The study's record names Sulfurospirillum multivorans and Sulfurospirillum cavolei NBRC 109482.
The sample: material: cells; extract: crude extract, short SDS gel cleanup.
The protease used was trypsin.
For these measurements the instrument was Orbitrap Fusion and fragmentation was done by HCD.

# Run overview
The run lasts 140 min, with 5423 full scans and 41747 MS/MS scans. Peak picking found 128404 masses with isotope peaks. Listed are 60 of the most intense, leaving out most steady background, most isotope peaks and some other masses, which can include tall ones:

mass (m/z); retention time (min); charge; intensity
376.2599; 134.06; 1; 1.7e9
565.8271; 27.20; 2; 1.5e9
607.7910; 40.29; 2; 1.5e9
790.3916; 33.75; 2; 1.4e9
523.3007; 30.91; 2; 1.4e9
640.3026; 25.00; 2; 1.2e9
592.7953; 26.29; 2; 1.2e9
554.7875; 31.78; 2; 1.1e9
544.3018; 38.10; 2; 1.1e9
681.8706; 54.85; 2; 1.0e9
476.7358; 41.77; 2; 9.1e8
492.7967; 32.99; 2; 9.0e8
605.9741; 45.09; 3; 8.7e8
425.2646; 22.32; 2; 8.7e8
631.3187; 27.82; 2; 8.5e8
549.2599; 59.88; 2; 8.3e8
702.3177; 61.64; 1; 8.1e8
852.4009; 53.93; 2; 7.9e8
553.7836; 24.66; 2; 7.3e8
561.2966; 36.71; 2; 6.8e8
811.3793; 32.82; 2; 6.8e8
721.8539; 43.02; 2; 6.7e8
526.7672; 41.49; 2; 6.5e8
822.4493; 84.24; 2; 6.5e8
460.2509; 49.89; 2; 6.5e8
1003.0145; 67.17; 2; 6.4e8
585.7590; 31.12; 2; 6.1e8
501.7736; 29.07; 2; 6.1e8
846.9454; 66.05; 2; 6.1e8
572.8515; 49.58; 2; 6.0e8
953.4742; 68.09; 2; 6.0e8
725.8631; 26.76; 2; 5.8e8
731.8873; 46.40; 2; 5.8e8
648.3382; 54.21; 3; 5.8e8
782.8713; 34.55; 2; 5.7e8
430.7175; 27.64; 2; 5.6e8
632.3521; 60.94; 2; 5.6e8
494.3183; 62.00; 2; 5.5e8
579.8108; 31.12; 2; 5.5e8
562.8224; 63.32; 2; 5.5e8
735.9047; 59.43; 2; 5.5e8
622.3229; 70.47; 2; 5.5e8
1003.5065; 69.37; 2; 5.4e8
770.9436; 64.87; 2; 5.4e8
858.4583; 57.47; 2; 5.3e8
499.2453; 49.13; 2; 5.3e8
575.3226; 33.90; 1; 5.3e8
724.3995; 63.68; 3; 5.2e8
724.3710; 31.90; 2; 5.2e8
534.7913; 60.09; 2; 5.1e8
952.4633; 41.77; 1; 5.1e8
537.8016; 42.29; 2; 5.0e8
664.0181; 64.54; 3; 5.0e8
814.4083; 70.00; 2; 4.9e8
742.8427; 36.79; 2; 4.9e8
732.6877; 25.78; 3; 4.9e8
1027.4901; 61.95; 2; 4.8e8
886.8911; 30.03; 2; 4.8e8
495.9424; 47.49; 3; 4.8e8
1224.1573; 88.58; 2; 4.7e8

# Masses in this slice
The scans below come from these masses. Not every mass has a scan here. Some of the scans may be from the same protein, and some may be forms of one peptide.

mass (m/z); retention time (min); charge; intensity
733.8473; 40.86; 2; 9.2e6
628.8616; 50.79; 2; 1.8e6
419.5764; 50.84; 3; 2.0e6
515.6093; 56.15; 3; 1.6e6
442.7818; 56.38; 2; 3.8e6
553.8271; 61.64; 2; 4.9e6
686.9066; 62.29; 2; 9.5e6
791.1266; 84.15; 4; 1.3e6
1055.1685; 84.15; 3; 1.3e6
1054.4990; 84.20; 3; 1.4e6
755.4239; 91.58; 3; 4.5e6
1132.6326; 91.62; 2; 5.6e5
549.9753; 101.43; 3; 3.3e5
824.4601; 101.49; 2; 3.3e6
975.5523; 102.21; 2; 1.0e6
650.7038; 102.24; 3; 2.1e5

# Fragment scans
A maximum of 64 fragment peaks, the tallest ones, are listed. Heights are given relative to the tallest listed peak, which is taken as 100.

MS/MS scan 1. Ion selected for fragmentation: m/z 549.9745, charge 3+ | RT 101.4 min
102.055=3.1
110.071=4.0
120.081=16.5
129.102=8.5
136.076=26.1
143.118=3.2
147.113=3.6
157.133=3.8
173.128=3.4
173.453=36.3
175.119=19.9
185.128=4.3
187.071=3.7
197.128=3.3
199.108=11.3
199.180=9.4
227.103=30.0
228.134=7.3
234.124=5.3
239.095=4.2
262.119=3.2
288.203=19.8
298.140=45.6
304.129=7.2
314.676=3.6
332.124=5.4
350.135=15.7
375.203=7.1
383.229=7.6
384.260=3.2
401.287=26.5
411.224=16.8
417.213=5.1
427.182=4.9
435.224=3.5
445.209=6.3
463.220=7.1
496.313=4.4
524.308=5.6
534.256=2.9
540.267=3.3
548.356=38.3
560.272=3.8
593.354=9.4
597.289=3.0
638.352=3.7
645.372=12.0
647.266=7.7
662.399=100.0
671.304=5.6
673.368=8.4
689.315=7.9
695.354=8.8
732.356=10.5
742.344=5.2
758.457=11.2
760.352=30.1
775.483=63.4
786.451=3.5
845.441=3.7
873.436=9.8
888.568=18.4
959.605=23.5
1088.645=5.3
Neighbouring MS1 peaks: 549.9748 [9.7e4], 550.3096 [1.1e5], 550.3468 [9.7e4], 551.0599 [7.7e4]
Leading candidate: EGYLPEALLNFLIR (99%)
Labelled peaks: 662.399 y5; 775.483 y6; 298.140 int PEA; 548.356 y4; 760.352 b7; 227.103 int PE; 401.287 y3; 136.076 imm(Y); 959.605 y8; 175.119 y1; 288.203 y2; 888.568 y7; 411.224 int LPEA; 120.081 imm(F); 350.135 b3; 645.372 y5-NH3; 199.108 int PE-CO; 758.457 y6-NH3; 732.356 a7; 873.436 b8; 593.354 y10²⁺; 689.315 b6; 228.134 int LN; 463.220 b4; 375.203 int LNF; 445.209 b4-H2O; 671.304 b6-H2O; 524.308 int PEALL; 332.124 b3-H2O; 1088.645 y9; 234.124 int NF-CO; 742.344 b7-H2O; 185.128 int AL; 157.133 int AL-CO; 560.272 b5; 638.352 int PEALLN; 187.071 b2; 845.441 a8; 435.224 a4; 262.119 int NF; 384.260 y3-NH3; 102.055 a1

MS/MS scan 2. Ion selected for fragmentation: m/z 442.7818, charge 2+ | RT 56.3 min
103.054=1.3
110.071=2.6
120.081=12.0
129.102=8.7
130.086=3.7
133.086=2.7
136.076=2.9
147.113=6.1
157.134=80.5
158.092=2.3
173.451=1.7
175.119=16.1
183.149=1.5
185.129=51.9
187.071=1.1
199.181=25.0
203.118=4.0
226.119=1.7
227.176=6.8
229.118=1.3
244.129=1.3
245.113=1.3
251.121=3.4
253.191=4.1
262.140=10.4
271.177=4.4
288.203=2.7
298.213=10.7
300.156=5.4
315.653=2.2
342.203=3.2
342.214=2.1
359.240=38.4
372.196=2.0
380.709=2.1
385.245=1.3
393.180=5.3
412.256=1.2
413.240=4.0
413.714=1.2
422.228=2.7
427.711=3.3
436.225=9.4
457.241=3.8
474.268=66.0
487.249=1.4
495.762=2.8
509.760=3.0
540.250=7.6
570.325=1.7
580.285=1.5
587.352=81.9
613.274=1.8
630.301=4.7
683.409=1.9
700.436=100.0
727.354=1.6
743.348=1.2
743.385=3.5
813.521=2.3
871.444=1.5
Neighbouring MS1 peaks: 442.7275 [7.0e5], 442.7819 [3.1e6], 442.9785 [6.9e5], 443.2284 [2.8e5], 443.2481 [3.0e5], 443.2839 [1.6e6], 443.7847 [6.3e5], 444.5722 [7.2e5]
Leading candidate: ALLIDALR (99%)
Labelled peaks: 700.436 y6; 587.352 y5; 157.134 a2; 474.268 y4; 185.129 b2; 359.240 y3; 199.181 int LL-CO; 175.119 y1; 298.213 b3; 227.176 int LL; 300.156 int IDA; 271.177 y2-NH3; 413.240 int LIDA; 457.241 y4-NH3; 342.203 int LID; 288.203 y2; 158.092 y1-NH3; 813.521 y7; 342.214 y3-NH3; 683.409 y6-NH3; 570.325 y5-NH3; 229.118 int ID; 187.071 int DA

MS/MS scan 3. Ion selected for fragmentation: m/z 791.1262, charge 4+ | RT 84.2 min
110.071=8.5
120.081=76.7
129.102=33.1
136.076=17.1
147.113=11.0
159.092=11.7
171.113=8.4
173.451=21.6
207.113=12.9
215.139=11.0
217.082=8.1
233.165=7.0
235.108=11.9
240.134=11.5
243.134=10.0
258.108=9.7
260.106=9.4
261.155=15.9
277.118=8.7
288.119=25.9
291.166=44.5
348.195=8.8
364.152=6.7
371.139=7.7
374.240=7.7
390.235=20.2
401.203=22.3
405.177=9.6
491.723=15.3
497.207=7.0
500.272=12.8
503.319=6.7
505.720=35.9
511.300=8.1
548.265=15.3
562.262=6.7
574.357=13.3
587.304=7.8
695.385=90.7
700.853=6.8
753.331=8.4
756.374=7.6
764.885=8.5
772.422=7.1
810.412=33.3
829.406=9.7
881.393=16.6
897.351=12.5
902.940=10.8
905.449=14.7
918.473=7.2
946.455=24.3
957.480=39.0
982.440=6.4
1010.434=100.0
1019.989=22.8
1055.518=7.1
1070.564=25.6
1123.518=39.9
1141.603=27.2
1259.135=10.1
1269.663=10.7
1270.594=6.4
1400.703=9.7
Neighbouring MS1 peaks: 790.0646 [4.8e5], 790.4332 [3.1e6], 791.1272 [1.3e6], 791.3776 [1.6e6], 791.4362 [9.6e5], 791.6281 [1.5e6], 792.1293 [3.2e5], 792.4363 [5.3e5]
Leading candidate: LGWSHGDQEIFSFEQMQALFDPSHINK (99%)
Labelled peaks: 1010.434 b9; 695.385 y6; 120.081 imm(F); 1123.518 b10; 957.480 y8; 505.720 b9²⁺; 810.412 y7; 129.102 y1-H2O; 1141.603 y10; 1070.564 y9; 946.455 y16²⁺; 1019.989 y17²⁺; 881.393 b8; 261.155 y2; 207.113 int FS-CO; 235.108 int FS; 159.092 imm(W); 147.113 y1; 215.139 int EI-CO; 902.940 y15²⁺; 1269.663 y11; 243.134 int EI; 1400.703 y12; 258.108 int QE; 829.406 y14²⁺; 405.177 int FEQ; 260.106 int QM; 348.195 y6²⁺; 277.118 int FE; 764.885 y13²⁺; 110.071 imm(H); 171.113 b2; 753.331 b7; 511.300 y4; 374.240 y3; 756.374 y13-NH3²⁺; 497.207 b9-NH3²⁺; 700.853 y12²⁺; 562.262 b10²⁺; 364.152 int SFE; 1270.594 b11; 982.440 a9

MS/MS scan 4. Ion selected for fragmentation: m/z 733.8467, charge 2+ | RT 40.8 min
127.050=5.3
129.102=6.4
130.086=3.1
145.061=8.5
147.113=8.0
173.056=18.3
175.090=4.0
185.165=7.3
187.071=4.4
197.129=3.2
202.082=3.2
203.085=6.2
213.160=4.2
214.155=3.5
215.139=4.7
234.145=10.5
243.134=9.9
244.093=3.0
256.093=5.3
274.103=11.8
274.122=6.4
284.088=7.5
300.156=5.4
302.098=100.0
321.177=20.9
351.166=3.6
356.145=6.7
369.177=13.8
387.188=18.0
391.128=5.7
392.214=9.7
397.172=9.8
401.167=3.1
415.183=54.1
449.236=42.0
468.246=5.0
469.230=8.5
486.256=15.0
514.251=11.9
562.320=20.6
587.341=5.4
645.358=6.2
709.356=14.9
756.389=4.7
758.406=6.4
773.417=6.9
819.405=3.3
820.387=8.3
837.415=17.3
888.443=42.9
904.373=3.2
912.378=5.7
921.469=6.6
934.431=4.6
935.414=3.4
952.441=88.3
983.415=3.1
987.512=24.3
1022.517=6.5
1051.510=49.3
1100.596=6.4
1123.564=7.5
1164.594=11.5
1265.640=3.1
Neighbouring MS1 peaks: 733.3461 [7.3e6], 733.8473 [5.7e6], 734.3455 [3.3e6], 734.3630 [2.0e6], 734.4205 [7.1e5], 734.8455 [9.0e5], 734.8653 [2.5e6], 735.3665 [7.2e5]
Leading candidate: QILEAPTC[+57.0215]YDEK (65%)
Labelled peaks: 147.113 y1; 129.102 y1-H2O; 912.378 y7; 214.155 a2; 130.086 y1-NH3; 983.415 y8
Likely interfering peptide: AMAATTYGNPLTEK, charge 2, m/z 734.36; its peaks: 203.085 b2; 274.122 b3; 587.341 y5; 758.406 y7; 921.469 y8; 1022.517 y9; 1123.564 y10; 1265.640 y12

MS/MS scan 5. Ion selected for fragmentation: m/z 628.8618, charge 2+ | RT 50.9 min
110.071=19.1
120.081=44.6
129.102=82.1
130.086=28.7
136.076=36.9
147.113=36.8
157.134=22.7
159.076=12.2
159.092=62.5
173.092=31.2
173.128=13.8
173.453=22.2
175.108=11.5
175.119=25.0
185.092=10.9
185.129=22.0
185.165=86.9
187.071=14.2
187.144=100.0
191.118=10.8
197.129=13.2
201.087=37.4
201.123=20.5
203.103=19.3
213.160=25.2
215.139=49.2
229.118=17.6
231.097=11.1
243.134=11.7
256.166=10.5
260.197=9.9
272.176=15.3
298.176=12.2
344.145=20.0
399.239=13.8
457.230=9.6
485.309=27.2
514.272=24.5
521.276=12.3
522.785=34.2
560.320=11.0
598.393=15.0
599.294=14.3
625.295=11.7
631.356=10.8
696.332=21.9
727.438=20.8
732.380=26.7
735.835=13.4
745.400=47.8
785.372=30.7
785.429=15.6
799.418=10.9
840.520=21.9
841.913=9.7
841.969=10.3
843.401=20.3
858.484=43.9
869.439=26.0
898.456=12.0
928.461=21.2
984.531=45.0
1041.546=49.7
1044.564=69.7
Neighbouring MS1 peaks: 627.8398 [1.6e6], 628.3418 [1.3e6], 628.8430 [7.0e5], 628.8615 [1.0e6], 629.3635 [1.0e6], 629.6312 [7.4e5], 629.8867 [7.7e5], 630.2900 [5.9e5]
Leading candidate: LVWLNAHYIK (99%)
Labelled peaks: 185.165 a2; 129.102 y1-H2O; 1044.564 y8; 159.092 imm(W); 745.400 y6; 858.484 y7; 136.076 imm(Y); 147.113 y1; 522.785 y8²⁺; 130.086 y1-NH3; 213.160 b2; 514.272 y8-NH3²⁺; 110.071 imm(H); 399.239 b3; 560.320 y4; 631.356 y5; 260.197 y2
Likely interfering peptide: GETELELPIGAK, charge 2, m/z 628.84; its peaks: 187.071 b2; 485.309 y5; 598.393 y6; 727.438 y7; 840.520 y8

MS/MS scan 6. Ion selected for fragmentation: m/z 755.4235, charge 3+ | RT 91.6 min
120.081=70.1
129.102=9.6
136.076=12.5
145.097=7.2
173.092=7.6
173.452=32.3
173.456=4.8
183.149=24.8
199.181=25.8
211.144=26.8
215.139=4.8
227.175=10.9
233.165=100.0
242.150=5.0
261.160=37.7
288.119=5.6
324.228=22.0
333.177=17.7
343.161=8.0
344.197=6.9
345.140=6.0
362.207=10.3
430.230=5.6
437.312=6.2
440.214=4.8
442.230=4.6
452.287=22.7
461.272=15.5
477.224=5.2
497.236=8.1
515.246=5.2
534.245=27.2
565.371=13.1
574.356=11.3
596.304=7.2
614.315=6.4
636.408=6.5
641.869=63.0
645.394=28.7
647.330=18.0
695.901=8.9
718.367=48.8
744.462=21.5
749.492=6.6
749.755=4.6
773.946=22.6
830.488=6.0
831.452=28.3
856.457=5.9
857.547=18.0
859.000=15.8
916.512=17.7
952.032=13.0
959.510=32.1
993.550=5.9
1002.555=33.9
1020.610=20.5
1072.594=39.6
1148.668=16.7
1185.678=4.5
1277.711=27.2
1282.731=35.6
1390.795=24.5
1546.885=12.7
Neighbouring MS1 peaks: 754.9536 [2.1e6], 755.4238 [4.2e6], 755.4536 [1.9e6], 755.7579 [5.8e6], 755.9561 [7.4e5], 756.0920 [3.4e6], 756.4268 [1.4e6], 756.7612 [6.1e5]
Leading candidate: FLTADGLGVLEQYLVALKGEK (99%)
Labelled peaks: 233.165 a2; 120.081 imm(F); 261.160 b2; 1002.555 y19²⁺; 645.394 y6; 1277.711 y11; 1390.795 y12; 773.946 y14²⁺; 744.462 y7; 1020.610 y9; 857.547 y8; 333.177 y3; 916.512 y17²⁺; 1148.668 y10; 859.000 y16²⁺; 461.272 y4; 952.032 y18²⁺; 1546.885 y14; 136.076 imm(Y); 574.356 y5; 362.207 b3; 129.102 y1-H2O; 695.901 y12²⁺; 343.161 int DGLG; 173.092 int TA; 145.097 int TA-CO; 344.197 b3-H2O; 830.488 y15²⁺; 345.140 int TADG; 993.550 y19-H2O²⁺; 856.457 b9-H2O; 288.119 int TAD; 215.139 int LT; 749.755 p-NH3³⁺
Likely interfering peptide: IIPILQIALGNMGR, charge 2, m/z 754.95; its peaks: 227.175 b2; 324.228 b3; 437.312 b4; 477.224 y4; 534.245 y5; 647.330 y6; 718.367 y7; 831.452 y8; 959.510 y9; 1072.594 y10; 1185.678 y11; 1282.731 y12

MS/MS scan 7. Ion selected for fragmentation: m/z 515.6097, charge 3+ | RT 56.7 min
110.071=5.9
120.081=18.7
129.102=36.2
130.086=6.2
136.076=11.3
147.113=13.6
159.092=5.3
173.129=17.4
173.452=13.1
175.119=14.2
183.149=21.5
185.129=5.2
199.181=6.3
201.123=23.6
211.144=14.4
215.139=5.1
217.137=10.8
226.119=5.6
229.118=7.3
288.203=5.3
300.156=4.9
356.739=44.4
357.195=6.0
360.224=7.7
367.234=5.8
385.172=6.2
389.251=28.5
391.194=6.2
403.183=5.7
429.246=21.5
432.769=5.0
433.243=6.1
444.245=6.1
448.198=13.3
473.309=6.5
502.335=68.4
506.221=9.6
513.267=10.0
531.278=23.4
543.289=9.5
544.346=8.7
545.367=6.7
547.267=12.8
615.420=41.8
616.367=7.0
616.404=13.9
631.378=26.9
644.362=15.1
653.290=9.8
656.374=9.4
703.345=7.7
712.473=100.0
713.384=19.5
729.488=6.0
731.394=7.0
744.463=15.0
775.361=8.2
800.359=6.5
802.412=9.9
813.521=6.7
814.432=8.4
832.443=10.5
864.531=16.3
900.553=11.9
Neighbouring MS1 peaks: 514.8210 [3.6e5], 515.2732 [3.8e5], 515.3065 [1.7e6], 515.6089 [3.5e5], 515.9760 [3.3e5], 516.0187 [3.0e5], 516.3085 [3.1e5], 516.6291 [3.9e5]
Leading candidate: FYHVPMILNPQGK picked at isotope +1 (90%)
Labelled peaks: 129.102 y1-H2O; 429.246 y4; 120.081 imm(F); 147.113 y1; 448.198 b3; 547.267 b4; 136.076 imm(Y); 543.289 y5; 656.374 y6; 775.361 b6; 130.086 y1-NH3; 110.071 imm(H)

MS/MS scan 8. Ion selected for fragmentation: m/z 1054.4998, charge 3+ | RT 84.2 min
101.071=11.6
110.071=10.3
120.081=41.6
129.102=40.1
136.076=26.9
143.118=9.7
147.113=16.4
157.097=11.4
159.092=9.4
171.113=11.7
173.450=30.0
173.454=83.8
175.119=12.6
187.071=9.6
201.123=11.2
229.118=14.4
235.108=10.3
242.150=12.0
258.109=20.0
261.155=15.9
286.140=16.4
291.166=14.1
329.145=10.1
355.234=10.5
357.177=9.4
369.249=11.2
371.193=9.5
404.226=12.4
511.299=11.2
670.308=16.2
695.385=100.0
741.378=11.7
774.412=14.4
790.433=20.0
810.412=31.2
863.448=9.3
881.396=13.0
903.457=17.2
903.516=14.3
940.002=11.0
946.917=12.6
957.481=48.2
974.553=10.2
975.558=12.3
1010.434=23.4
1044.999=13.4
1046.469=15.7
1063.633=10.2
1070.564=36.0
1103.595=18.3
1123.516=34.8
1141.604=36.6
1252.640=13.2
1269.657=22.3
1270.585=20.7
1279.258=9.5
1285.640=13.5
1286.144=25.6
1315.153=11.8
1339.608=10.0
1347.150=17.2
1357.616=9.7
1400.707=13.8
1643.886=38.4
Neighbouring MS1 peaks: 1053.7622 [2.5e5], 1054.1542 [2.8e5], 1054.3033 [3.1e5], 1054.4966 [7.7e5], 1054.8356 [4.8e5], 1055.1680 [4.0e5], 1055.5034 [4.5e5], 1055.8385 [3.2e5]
The same neutral mass as scan 3, in a different charge state and at about the same time. Shared peaks include scan 3's y4, y6, y7, y8, y9, y10, y11 and y12.
Leading candidate: LGWSHGDQEIFSFEQMQALFDPSHINK (99%)
Labelled peaks: 695.385 y6; 957.481 y8; 120.081 imm(F); 129.102 y1-H2O; 1141.604 y10; 1070.564 y9; 1123.516 b10; 810.412 y7; 1010.434 b9; 1269.657 y11; 1270.585 b11; 258.109 int QE; 147.113 y1; 670.308 b12-H2O²⁺; 261.155 y2; 1046.469 b18²⁺; 1400.707 y12; 1252.640 y11-NH3; 881.396 b8; 946.917 b16²⁺; 171.113 b2; 101.071 imm(Q); 511.299 y4; 235.108 int FS; 110.071 imm(H); 1339.608 b12-H2O; 143.118 a2; 1357.616 b12; 371.193 int QEI; 159.092 imm(W)

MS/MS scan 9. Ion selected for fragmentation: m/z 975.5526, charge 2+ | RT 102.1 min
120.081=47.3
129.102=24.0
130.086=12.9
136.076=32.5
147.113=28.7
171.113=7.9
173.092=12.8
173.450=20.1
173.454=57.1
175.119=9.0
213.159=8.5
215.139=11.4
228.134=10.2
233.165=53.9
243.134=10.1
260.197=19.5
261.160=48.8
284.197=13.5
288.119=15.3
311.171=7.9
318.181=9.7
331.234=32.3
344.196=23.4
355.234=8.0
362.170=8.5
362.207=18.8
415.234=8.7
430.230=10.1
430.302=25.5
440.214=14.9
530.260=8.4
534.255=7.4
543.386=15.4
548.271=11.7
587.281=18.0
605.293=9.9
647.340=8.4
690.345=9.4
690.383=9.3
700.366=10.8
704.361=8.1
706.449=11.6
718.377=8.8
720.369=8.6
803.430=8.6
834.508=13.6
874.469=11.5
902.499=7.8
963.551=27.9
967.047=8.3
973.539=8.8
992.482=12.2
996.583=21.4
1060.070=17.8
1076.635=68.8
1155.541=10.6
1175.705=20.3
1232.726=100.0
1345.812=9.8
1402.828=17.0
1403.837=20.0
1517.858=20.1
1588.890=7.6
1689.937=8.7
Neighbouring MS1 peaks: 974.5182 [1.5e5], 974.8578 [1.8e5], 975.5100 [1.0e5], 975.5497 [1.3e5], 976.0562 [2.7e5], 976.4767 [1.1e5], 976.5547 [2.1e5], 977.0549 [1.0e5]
Against scan 6, this peptide measures about 314.16 Da lighter. The peaks in common include scan 6's b2 and b3. Shifted by that mass: that scan's y4 to 147.113 (y1 here), y5 to 260.197 (y2 here), y6 to 331.234 (y3 here), y7 to 430.302 (y4 here), y8 to 543.386 (y5 here).
Leading candidate: FLTADGLGVLEQYLVALK (99%)
Labelled peaks: 1232.726 y11; 1076.635 y9; 233.165 a2; 261.160 b2; 120.081 imm(F); 136.076 imm(Y); 331.234 y3; 147.113 y1; 963.551 y8; 430.302 y4; 129.102 y1-H2O; 344.196 b3-H2O; 1175.705 y10; 1517.858 y14; 1403.837 y13 isotope; 260.197 y2; 362.207 b3; 587.281 b6-H2O; 1402.828 y13; 543.386 y5; 288.119 int TAD; 834.508 y7; 284.197 int LVA; 130.086 y1-NH3; 173.092 int TA; 548.271 b5; 706.449 y6; 874.469 b9; 215.139 int LT; 700.366 b7-H2O; 228.134 int GLG; 243.134 int LE; 605.293 b6; 1345.812 y12; 690.383 a7; 718.377 b7; 1689.937 y16; 415.234 b4-H2O; 213.159 int VL; 530.260 b5-H2O; 171.113 int GL; 1588.890 y15; 534.255 int LEQY

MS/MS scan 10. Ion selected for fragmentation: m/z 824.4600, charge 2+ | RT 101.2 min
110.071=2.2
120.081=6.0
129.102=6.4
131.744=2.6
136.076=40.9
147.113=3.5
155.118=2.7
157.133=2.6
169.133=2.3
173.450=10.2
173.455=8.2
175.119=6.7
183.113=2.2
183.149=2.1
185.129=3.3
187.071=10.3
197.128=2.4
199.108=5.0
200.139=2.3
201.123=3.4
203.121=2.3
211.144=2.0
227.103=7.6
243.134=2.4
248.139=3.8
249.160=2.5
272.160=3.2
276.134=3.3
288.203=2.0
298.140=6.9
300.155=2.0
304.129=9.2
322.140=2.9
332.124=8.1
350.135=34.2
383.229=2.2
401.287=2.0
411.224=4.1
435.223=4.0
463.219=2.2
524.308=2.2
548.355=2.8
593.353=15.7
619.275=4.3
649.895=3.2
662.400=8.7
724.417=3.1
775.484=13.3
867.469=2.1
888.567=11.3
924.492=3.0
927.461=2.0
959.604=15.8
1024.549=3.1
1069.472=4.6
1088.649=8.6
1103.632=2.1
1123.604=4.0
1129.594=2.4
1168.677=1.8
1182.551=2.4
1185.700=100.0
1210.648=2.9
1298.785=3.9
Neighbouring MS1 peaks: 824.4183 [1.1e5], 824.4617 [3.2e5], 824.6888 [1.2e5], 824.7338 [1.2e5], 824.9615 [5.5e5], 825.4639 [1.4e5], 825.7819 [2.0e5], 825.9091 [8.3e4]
The same neutral mass as scan 1, at another charge and at about the same time. Recurring here: scan 1's y3, y4, y5, y6, y7, y8, y9 and y10²⁺.
Leading candidate: EGYLPEALLNFLIR (99%)
Labelled peaks: 1185.700 y10; 136.076 imm(Y); 350.135 b3; 959.604 y8; 593.353 y10²⁺; 775.484 y6; 888.567 y7; 187.071 b2; 662.400 y5; 1088.649 y9; 332.124 b3-H2O; 227.103 int PE; 298.140 int PEA; 175.119 y1; 120.081 imm(F); 199.108 int PE-CO; 411.224 int LPEA; 435.223 a4; 1298.785 y11; 185.129 int AL; 649.895 y11²⁺; 322.140 a3; 548.355 y4; 157.133 int AL-CO; 524.308 int PEALL; 463.219 b4; 183.149 int LP-CO; 288.203 y2; 401.287 y3; 211.144 int LP; 1168.677 y10-NH3

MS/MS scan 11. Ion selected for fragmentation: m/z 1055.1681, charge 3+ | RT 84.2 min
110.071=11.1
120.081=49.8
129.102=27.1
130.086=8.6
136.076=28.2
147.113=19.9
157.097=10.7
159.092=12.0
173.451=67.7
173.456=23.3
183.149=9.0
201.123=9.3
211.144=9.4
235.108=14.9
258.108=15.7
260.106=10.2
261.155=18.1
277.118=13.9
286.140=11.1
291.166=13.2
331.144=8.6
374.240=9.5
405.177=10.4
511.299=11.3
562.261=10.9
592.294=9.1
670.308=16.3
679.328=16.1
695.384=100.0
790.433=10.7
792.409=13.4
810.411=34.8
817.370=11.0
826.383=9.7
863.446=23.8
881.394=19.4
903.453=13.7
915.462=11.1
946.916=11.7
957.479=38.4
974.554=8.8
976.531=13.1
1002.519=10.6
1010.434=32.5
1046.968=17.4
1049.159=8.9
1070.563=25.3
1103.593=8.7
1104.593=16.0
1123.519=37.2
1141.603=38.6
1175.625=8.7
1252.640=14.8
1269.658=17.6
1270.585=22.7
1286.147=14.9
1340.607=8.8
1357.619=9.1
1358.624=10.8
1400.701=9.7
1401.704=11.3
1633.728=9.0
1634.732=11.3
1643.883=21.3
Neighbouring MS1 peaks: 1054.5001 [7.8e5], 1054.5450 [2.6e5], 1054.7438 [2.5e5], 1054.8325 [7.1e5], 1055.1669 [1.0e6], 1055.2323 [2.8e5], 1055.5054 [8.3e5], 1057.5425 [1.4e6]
Leading candidate: LGWSHGDQEIFSFEQMQALFDPSHINK picked at isotope +2 (99%)
Labelled peaks: 695.384 y6; 120.081 imm(F); 1141.603 y10; 957.479 y8; 1123.519 b10; 810.411 y7; 1010.434 b9; 129.102 y1-H2O; 1070.563 y9; 1270.585 b11; 147.113 y1; 881.394 b8; 261.155 y2; 1269.658 y11; 670.308 b12-H2O²⁺; 258.108 int QE; 235.108 int FS; 1252.640 y11-NH3; 277.118 int FE; 159.092 imm(W); 946.916 b16²⁺; 511.299 y4; 1401.704 y12 isotope; 1634.732 b14 isotope; 110.071 imm(H); 817.370 b14²⁺; 562.261 b10²⁺; 1358.624 b12 isotope; 405.177 int FEQ; 260.106 int QM; 1400.701 y12; 374.240 y3; 1357.619 b12; 1633.728 b14; 130.086 y1-NH3; 331.144 int MQA

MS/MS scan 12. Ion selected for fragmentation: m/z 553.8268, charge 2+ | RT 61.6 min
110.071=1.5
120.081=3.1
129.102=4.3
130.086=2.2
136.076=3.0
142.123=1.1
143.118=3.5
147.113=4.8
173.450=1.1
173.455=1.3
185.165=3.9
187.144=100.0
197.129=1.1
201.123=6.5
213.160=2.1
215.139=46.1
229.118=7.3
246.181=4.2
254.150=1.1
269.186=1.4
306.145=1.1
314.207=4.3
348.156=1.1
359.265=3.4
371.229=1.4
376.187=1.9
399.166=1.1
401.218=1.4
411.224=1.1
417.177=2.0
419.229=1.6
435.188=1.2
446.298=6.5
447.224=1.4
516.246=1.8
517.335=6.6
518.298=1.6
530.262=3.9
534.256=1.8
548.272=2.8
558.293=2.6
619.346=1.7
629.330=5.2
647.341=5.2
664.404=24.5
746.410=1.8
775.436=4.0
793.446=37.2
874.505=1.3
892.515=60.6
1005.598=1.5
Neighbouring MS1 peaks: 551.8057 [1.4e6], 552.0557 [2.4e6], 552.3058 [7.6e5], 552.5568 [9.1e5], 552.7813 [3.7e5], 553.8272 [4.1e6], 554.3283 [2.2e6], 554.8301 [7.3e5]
Leading candidate: TLVEFASLVK (99%)
Labelled peaks: 187.144 a2; 892.515 y8; 215.139 b2; 793.446 y7; 664.404 y6; 229.118 int VE; 517.335 y5; 201.123 int SL; 446.298 y4; 147.113 y1; 129.102 y1-H2O; 314.207 b3; 246.181 y2; 775.436 y7-H2O; 185.165 int LV-CO; 359.265 y3; 120.081 imm(F); 130.086 y1-NH3; 213.160 int LV; 376.187 int VEF; 419.229 int FASL; 1005.598 y9; 371.229 int ASLV; 447.224 int VEFA; 874.505 y8-H2O; 435.188 int EFAS; 306.145 int FAS; 348.156 int EFA; 197.129 b2-H2O

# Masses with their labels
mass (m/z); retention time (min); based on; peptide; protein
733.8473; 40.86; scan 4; QILEAPTC[+57.0215]YDEK (uncertain); gltX2, if the peptide is right
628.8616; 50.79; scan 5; LVWLNAHYIK; gltX2
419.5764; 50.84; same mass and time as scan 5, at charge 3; LVWLNAHYIK; gltX2
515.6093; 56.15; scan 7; FYHVPMILNPQGK picked at isotope +1; gltX2
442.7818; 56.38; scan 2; ALLIDALR; gltX2
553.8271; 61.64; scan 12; TLVEFASLVK; gltX2
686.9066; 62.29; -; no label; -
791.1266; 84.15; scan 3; LGWSHGDQEIFSFEQMQALFDPSHINK; gltX2
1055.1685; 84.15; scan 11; LGWSHGDQEIFSFEQMQALFDPSHINK picked at isotope +2; gltX2
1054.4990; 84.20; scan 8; LGWSHGDQEIFSFEQMQALFDPSHINK; gltX2
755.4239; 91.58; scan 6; FLTADGLGVLEQYLVALKGEK; gltX2
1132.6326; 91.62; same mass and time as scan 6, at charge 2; FLTADGLGVLEQYLVALKGEK; gltX2
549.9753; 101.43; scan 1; EGYLPEALLNFLIR; gltX2
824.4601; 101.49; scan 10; EGYLPEALLNFLIR; gltX2
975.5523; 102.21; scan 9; FLTADGLGVLEQYLVALK; gltX2
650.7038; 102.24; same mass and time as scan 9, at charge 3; FLTADGLGVLEQYLVALK; gltX2

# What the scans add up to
- Scans 1, 2, 3, 5, 6, 7, 8, 9, 10, 11 and 12: 8 peptides of Glutamate--tRNA ligase (gltX2, A0AA86E0Z8). These scans cover residues 224-236, 253-293, 303-312, 337-344, 349-358 and 375-395 of its 467 residues. Scan 4 may belong here too.